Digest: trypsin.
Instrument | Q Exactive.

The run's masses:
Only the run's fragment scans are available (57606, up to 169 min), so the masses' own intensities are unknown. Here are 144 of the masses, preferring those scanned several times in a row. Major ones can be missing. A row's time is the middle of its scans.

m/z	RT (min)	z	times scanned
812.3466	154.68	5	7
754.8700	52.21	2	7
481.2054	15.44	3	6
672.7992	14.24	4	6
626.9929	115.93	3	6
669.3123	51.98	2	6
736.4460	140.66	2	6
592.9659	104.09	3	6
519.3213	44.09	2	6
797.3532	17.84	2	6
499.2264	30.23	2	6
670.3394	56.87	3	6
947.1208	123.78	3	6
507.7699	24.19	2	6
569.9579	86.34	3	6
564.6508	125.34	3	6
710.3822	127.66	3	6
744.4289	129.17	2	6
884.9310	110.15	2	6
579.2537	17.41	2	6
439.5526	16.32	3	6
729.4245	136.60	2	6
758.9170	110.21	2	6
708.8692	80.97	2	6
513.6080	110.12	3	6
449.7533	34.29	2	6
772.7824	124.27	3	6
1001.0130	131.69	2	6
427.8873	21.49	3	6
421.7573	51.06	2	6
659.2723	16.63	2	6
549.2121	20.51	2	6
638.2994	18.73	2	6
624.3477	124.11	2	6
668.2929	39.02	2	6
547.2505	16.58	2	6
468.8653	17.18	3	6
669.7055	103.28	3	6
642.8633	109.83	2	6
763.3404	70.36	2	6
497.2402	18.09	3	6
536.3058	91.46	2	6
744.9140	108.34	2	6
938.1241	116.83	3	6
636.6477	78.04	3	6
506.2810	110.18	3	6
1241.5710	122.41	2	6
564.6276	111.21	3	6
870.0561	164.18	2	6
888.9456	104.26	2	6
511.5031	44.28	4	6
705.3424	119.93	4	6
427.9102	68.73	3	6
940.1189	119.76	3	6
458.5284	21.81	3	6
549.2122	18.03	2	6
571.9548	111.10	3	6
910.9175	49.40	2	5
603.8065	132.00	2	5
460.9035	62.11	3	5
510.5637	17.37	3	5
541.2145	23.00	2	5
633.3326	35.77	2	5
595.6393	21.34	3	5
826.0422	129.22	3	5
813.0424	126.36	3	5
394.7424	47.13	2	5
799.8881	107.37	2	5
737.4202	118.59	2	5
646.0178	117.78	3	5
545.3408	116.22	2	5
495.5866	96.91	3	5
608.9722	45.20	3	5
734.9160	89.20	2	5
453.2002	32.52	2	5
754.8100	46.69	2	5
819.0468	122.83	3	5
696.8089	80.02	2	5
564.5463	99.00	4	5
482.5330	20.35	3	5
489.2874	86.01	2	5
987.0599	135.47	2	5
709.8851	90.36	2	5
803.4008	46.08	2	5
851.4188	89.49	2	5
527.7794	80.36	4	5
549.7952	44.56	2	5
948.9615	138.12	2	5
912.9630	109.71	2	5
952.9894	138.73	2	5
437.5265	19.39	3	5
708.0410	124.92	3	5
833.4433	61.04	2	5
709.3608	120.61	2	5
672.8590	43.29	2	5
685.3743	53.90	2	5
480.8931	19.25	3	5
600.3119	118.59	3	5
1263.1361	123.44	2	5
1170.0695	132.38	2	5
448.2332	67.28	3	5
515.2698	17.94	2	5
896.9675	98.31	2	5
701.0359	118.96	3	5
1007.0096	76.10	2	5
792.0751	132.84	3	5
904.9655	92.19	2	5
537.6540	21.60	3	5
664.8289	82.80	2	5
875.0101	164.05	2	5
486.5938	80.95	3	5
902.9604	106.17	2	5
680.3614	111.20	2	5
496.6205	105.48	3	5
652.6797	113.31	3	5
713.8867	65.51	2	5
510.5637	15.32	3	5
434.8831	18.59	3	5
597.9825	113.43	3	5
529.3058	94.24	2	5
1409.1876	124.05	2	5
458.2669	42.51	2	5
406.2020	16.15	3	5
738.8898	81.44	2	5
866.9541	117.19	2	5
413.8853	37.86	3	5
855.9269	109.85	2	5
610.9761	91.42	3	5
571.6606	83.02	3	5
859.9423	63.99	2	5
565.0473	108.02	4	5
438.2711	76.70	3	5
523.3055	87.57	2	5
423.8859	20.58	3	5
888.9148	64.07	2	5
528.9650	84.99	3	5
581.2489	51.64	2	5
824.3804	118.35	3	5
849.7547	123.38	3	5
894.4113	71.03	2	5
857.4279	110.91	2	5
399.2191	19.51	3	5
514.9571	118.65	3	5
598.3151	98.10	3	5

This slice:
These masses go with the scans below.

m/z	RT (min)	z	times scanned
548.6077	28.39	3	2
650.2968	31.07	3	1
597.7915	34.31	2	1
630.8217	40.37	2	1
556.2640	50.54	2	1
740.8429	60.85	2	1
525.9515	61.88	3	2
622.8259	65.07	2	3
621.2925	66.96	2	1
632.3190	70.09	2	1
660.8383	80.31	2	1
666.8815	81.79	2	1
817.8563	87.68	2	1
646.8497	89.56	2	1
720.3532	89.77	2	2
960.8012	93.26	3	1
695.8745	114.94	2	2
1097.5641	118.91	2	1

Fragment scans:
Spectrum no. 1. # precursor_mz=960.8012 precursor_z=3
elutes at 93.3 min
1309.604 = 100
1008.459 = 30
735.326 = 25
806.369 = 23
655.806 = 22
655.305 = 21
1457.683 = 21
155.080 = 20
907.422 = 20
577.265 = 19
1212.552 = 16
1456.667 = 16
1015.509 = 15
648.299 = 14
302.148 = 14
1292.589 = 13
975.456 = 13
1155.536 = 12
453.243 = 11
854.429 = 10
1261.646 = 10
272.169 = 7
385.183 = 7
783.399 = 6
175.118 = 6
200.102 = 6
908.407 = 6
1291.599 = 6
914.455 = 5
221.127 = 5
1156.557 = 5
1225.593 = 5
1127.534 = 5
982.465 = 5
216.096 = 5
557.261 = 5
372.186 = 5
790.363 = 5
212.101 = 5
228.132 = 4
Match: GAAPGVSNSLGAAGSQVFPGFTTASASNNSR
Chance of being right: 0.90
Peak identities:
155.080: PG internal
175.118: y1
200.102: b3
216.096: SQ internal
228.132: QV internal
302.148: FPG internal
372.186: NSLG internal
453.243: b6
577.265: y5
648.299: y6
655.305: y13^2
655.806: y13^2 13C
735.326: y7
806.369: y8
854.429: b10
907.422: y9
1008.459: y10
1155.536: y11
1212.552: y12
1291.599: y13-H2O
1309.604: y13
1456.667: y14
1457.683: y14 13C

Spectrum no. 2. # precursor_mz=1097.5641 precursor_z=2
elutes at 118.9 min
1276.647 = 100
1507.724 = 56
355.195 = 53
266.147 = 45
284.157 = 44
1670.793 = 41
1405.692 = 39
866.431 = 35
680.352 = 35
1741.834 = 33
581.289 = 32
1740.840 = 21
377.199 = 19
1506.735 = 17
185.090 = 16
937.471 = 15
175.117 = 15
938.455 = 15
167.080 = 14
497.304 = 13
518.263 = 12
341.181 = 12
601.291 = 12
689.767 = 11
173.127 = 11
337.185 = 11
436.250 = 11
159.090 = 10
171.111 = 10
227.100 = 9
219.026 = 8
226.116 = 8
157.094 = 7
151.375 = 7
Match: GIPSVAYTEPEIAWVGFTEK
Chance of being right: 0.90
Peak identities:
157.094: VG internal
159.090: W immonium
167.080: PS-H2O internal
171.111: b2
185.090: PS internal
227.100: EP internal
266.147: PSV-H2O internal
284.157: PSV internal
337.185: b4-H2O
355.195: b4
377.199: y3
436.250: b5-H2O
581.289: y5
680.352: y6
866.431: y7
937.471: y8
1276.647: y11
1405.692: y12
1506.735: y13
1740.840: y15
1741.834: y15 13C

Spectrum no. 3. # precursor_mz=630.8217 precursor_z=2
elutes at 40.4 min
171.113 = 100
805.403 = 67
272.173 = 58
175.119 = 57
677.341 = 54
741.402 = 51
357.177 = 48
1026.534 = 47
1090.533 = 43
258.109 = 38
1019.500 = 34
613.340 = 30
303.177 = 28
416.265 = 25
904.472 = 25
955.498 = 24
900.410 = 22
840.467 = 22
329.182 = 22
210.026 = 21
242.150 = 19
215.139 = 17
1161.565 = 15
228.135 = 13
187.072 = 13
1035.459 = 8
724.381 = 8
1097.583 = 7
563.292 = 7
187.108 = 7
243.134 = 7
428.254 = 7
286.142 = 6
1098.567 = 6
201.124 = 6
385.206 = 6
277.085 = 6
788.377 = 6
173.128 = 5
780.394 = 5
Match: VAADVQNM(ox)LQR
Chance of being right: 0.99
Peak identities:
171.113: b2
175.119: y1
187.072: AD internal
228.135: VQ internal
242.150: b3
258.109: AAD internal
286.142: ADV internal
303.177: y2
329.182: a4
357.177: b4
416.265: y3
563.292: y4
613.340: y5-CH4SO
677.341: y5
741.402: y6-CH4SO
788.377: y6-NH3
805.403: y6
840.467: y7-CH4SO
904.472: y7
955.498: y8-CH4SO
1019.500: y8
1026.534: y9-CH4SO
1090.533: y9
1161.565: y10

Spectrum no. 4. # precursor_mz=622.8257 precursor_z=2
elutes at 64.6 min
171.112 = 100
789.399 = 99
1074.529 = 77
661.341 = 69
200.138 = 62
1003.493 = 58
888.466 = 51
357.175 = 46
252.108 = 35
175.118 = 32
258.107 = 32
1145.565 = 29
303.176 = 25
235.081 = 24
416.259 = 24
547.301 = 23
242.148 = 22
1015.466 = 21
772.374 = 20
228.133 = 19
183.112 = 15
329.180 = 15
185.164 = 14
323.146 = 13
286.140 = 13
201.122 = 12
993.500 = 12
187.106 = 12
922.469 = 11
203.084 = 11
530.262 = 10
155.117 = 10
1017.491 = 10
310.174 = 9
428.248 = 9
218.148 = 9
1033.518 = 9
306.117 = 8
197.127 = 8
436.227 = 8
Against scan 3, the neutral mass is about 15.99 Da lighter. The peaks in common include that scan's b2, b3, b4, y1, y2 and y3. Moved by the same mass: that scan's y4 to 547.301, y5 to 661.341, y6 to 789.399, y7 to 888.466, y8 to 1003.493.
Match: VAADVQNMLQR
Chance of being right: 0.99
Peak identities:
171.112: b2
175.118: y1
200.138: VQ-CO internal
228.133: VQ internal
242.148: b3
258.107: AAD internal
286.140: ADV internal
303.176: y2
329.180: a4
357.175: b4
416.259: y3
436.227: y7-NH3^2
547.301: y4
661.341: y5
772.374: y6-NH3
789.399: y6
888.466: y7
1003.493: y8
1074.529: y9
1145.565: y10

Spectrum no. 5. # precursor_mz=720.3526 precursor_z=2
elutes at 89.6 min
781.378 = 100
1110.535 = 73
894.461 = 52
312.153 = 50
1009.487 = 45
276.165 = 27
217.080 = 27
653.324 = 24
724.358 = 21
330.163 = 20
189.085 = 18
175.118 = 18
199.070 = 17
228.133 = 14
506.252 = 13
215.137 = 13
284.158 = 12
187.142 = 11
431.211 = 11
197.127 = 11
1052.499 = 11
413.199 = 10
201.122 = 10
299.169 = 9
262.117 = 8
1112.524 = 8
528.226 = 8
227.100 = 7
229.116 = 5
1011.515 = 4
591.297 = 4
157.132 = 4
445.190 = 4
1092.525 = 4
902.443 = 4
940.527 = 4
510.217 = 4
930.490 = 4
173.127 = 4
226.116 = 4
Match: DTITN(deam)LGAFTETR
Chance of being right: 0.99
Peak identities:
175.118: y1
187.142: TI-CO internal
189.085: a2
197.127: TI-H2O internal
199.070: b2-H2O
201.122: N(deam)L-CO internal
215.137: TI internal
217.080: b2
229.116: N(deam)L internal
276.165: y2
312.153: b3-H2O
330.163: b3
413.199: b4-H2O
431.211: b4
506.252: y4
528.226: b5-H2O
653.324: y5
724.358: y6
781.378: y7
894.461: y8
1009.487: y9
1092.525: y10-H2O
1110.535: y10

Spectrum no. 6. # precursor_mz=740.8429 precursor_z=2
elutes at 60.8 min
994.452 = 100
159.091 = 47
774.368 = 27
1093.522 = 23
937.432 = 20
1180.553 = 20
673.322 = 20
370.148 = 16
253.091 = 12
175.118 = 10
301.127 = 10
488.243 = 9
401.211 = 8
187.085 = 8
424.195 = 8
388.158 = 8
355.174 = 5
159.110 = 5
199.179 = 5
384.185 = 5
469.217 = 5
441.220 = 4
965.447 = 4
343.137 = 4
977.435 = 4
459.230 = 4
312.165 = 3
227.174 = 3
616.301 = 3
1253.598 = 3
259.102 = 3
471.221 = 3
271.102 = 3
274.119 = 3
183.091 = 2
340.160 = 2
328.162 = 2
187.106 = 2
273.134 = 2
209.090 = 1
Match: GGWSVGYTGQSPER
Chance of being right: 0.99
Peak identities:
159.091: W immonium
159.110: SV-CO internal
175.118: y1
187.106: SV internal
273.134: a3
274.119: WS internal
301.127: b3
370.148: b4-H2O
384.185: y3-NH3
388.158: b4
401.211: y3
469.217: y8^2
471.221: y4-NH3
488.243: y4
616.301: y5
673.322: y6
774.368: y7
937.432: y8
994.452: y9
1093.522: y10
1180.553: y11

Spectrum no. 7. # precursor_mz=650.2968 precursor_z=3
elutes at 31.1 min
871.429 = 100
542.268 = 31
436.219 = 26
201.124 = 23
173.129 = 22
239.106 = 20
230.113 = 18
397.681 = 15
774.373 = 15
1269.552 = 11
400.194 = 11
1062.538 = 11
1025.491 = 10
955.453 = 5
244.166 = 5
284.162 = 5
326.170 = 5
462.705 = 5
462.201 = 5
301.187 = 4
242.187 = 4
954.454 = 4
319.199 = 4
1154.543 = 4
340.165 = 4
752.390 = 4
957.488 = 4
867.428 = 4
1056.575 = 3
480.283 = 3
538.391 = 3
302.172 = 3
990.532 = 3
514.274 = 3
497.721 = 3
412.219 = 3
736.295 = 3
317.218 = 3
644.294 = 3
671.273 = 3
Match: ARGDAAHDEASDSGQYGLK selected as M+1
Chance of being right: 0.99
Peak identities:
242.187: y2-H2O
317.218: y3
340.165: b7^2
397.681: b8^2
400.194: b4
462.201: b9^2
462.705: b9^2 13C
480.283: y4
497.721: b10^2
514.274: a6
542.268: b6
644.294: p-NH3^3
752.390: y7
867.428: y8
954.454: y9
955.453: y9 13C
1025.491: y10
1154.543: y11
1269.552: y12

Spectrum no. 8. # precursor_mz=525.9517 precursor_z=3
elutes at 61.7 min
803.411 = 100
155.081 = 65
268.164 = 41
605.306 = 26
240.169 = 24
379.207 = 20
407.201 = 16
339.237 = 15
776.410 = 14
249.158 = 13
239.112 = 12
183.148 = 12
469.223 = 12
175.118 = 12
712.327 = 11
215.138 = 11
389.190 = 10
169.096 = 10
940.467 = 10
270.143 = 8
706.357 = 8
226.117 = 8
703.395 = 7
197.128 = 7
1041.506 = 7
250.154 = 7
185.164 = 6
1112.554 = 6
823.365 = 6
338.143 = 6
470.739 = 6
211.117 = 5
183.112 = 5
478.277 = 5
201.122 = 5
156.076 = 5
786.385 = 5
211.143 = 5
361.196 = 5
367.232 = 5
Match: GPIVPATHPNNVFGR
Chance of being right: 0.99
Peak identities:
155.081: b2
169.096: PA internal
175.118: y1
183.148: PI-CO internal
197.128: VP internal
211.117: TH-CO internal
211.143: PI internal
239.112: TH internal
240.169: a3
250.154: b3-H2O
268.164: b3
270.143: PAT internal
339.237: a4
361.196: y3-H2O
367.232: b4
379.207: y3
407.201: PATH internal
470.739: y8^2
478.277: y4
605.306: y11^2
706.357: y6
786.385: y7-NH3
803.411: y7
940.467: y8
1112.554: y10

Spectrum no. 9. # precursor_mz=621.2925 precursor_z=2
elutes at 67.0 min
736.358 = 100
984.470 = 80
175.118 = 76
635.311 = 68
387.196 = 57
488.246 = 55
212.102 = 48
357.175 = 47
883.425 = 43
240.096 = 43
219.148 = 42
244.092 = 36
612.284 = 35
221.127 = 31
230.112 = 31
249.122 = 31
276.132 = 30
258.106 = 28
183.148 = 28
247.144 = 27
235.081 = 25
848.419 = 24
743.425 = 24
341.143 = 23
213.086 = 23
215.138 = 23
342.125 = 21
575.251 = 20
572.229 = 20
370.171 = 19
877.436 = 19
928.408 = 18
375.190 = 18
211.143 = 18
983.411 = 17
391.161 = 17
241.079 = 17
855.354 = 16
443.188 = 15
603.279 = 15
Match: QETFTFTPDR
Chance of being right: 0.99
Peak identities:
175.118: y1
213.086: PD internal
221.127: TF-CO internal
230.112: a2
240.096: b2-H2O
241.079: b2-NH3
249.122: TF internal
258.106: b2
341.143: b3-H2O
342.125: b3-NH3
370.171: y3-NH3
387.196: y3
488.246: y4
612.284: p-H2O^2
635.311: y5
736.358: y6
883.425: y7
984.470: y8

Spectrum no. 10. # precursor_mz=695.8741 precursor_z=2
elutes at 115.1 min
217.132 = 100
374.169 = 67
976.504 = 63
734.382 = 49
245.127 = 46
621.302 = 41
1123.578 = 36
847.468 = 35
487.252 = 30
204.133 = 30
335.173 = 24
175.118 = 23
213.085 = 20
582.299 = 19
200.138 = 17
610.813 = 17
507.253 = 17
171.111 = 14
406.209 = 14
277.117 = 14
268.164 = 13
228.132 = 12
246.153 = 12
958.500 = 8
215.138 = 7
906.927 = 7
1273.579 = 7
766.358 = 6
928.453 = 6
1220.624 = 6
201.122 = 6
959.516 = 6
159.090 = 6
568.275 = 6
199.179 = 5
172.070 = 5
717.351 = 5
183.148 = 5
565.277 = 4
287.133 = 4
Match: GLPFEIINTAMGK
Chance of being right: 0.99
Peak identities:
171.111: b2
200.138: IN-CO internal
204.133: y2
217.132: PF-CO internal
228.132: IN internal
245.127: PF internal
268.164: b3
277.117: FE internal
287.133: NTA internal
335.173: y3
374.169: PFE internal
406.209: y4
487.252: LPFE internal
507.253: y5
610.813: y11^2
621.302: y6
717.351: y7-NH3
734.382: y7
847.468: y8
958.500: y9-H2O
976.504: y9
1123.578: y10
1220.624: y11

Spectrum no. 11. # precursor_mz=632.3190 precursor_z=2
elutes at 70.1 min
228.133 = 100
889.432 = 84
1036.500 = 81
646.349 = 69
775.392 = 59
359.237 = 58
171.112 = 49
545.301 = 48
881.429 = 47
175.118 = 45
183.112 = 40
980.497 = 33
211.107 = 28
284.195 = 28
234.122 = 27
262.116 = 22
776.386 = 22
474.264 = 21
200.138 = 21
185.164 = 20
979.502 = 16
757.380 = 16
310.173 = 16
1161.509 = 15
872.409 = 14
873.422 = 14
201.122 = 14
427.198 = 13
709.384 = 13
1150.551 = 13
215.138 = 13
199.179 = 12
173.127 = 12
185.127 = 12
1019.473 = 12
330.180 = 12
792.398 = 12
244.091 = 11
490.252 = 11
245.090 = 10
Match: LNFNETADAIR
Chance of being right: 0.99
Peak identities:
175.118: y1
185.127: AI internal
200.138: a2
211.107: b2-NH3
228.133: b2
234.122: NF-CO internal
244.091: NE internal
262.116: NF internal
359.237: y3
474.264: y4
545.301: y5
646.349: y6
757.380: y7-H2O
775.392: y7
872.409: y8-NH3
889.432: y8
1019.473: y9-NH3
1036.500: y9
1150.551: y10

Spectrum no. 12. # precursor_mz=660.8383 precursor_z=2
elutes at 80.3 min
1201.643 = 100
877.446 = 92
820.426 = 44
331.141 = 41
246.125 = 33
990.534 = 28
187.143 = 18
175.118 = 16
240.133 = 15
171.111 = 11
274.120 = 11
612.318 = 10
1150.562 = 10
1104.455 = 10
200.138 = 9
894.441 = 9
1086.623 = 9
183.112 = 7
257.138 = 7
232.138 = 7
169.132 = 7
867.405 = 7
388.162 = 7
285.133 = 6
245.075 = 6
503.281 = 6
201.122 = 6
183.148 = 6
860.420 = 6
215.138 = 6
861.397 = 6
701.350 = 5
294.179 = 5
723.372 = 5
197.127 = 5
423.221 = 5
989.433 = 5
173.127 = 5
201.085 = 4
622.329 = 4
Match: GIC(cam)LGPTNYLGR
Chance of being right: 0.99
Peak identities:
171.111: b2
175.118: y1
232.138: y2
246.125: IC(cam)-CO internal
274.120: IC(cam) internal
331.141: b3
622.329: y5
723.372: y6
820.426: y7
860.420: y8-NH3
877.446: y8
990.534: y9
1150.562: y10

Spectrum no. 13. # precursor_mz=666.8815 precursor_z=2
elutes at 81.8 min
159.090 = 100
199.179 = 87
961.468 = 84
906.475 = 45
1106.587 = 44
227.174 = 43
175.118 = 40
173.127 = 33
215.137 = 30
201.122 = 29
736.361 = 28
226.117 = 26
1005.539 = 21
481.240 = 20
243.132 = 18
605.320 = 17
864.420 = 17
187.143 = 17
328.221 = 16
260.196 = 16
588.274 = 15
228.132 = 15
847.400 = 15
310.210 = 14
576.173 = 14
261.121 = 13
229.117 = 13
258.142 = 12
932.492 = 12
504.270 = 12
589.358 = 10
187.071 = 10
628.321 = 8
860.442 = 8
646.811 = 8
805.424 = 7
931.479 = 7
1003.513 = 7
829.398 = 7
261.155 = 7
Match: IITVTTDTLDIK
Chance of being right: 0.90
Peak identities:
199.179: a2
227.174: b2
260.196: y2
310.210: b3-H2O
328.221: b3
589.358: y5
805.424: y7
906.475: y8
1005.539: y9
1106.587: y10

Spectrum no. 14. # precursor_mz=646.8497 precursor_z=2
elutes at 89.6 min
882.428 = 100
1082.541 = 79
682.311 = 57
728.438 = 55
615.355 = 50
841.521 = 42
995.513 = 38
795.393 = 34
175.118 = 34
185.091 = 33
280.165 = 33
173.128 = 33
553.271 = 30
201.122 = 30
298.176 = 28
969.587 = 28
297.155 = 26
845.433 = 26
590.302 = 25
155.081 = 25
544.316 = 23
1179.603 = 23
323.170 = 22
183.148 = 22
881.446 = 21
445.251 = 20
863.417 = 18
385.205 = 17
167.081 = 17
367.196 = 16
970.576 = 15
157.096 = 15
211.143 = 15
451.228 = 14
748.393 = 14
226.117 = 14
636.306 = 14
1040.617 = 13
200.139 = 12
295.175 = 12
Match: IPSLSIESSFGR
Chance of being right: 0.90
Peak identities:
157.096: PS-CO internal
167.081: PS-H2O internal
173.128: SL-CO internal
175.118: y1
183.148: a2
185.091: PS internal
201.122: SL internal
211.143: b2
280.165: b3-H2O
298.176: b3
385.205: PSLS internal
553.271: y5
590.302: y11^2
682.311: y6
795.393: y7
882.428: y8
995.513: y9
1082.541: y10
1179.603: y11

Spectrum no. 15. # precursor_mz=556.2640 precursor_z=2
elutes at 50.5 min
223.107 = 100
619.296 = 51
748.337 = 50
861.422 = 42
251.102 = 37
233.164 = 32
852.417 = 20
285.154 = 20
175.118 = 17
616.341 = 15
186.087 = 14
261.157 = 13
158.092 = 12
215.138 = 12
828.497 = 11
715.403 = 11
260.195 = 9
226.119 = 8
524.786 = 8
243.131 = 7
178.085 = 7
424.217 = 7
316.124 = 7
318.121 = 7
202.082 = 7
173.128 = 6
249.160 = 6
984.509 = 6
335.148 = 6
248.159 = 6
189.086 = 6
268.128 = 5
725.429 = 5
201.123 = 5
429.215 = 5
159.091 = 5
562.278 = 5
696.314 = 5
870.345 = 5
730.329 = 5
Match: SYLEGNIC(cam)R
Chance of being right: 0.99
Peak identities:
158.092: y1-NH3
175.118: y1
215.138: LE-CO internal
223.107: a2
243.131: LE internal
251.102: b2
285.154: GNI internal
318.121: y2-NH3
335.148: y2
562.278: y4
619.296: y5
730.329: y6-H2O
748.337: y6
861.422: y7

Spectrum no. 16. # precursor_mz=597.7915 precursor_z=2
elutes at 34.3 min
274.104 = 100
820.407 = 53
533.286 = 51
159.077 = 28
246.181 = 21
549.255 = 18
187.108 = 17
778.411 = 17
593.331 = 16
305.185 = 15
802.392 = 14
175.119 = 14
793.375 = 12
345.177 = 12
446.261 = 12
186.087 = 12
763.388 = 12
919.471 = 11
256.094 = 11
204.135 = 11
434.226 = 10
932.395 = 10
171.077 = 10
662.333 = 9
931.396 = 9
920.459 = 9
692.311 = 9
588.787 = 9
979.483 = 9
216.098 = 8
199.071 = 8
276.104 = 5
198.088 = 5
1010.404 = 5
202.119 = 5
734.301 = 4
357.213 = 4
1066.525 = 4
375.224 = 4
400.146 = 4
Match: QSGGSGQFAEVK
Chance of being right: 0.99
Peak identities:
198.088: b2-H2O
199.071: b2-NH3
216.098: b2
246.181: y2
256.094: b3-NH3
357.213: y3-H2O
375.224: y3
400.146: b5-NH3
446.261: y4
588.787: p-H2O^2
593.331: y5
778.411: y7
931.396: b10-H2O
932.395: b10-H2O 13C
979.483: y10
1066.525: y11

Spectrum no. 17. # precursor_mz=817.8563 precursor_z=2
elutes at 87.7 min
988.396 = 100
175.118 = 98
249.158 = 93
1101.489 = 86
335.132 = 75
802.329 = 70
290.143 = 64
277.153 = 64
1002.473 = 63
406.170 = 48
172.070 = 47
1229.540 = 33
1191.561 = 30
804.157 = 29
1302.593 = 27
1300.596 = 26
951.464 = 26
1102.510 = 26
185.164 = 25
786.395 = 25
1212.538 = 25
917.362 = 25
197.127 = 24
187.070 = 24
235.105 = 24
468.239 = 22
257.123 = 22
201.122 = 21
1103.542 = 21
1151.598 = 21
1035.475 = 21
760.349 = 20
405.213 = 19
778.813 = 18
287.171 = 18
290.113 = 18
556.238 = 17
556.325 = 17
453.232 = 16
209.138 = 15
Match: GNYAQIADSFYDDR
Chance of being right: 0.99
Peak identities:
172.070: b2
175.118: y1
187.070: AD internal
235.105: YA internal
290.143: y2
335.132: b3
406.170: b4
802.329: y6
917.362: y7
988.396: y8
1101.489: y9
1212.538: b11-H2O
1229.540: y10
1300.596: y11

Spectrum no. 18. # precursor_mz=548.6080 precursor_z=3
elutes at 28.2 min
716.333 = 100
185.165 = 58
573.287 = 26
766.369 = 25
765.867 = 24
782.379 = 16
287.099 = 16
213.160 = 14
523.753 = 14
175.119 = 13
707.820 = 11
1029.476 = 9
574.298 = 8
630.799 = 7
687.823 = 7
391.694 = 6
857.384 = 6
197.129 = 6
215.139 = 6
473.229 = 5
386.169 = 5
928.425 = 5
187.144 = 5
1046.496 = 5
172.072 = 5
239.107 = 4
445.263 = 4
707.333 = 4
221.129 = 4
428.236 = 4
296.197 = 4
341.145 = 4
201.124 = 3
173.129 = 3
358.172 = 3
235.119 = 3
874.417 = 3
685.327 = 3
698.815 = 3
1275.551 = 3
Match: IVGNDVTAGNEEGGRR
Chance of being right: 0.99
Peak identities:
172.072: GN internal
173.129: VT-CO internal
175.119: y1
185.165: a2
201.124: VT internal
213.160: b2
287.099: GND internal
386.169: VGND internal
428.236: y4-NH3
445.263: y4
473.229: y9^2
523.753: y10^2
573.287: y11^2
630.799: y12^2
687.823: y13^2
707.333: y14-H2O^2
707.820: y14-NH3^2
716.333: y14^2
765.867: y15^2
766.369: y15^2 13C
857.384: y8-NH3
874.417: y8
928.425: y9-NH3
1029.476: y10-NH3
1046.496: y10

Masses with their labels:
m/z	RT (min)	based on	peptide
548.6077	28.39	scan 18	IVGNDVTAGNEEGGRR
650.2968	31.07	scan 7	ARGDAAHDEASDSGQYGLK selected as M+1
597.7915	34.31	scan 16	QSGGSGQFAEVK
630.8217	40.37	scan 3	VAADVQNM(ox)LQR
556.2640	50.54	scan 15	SYLEGNIC(cam)R
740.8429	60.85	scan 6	GGWSVGYTGQSPER
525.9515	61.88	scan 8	GPIVPATHPNNVFGR
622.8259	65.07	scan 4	VAADVQNMLQR
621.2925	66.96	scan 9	QETFTFTPDR
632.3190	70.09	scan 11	LNFNETADAIR
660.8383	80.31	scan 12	GIC(cam)LGPTNYLGR
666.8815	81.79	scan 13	IITVTTDTLDIK
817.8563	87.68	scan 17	GNYAQIADSFYDDR
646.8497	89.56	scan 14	IPSLSIESSFGR
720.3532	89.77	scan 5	DTITN(deam)LGAFTETR
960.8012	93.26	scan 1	GAAPGVSNSLGAAGSQVFPGFTTASASNNSR
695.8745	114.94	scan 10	GLPFEIINTAMGK
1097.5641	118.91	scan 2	GIPSVAYTEPEIAWVGFTEK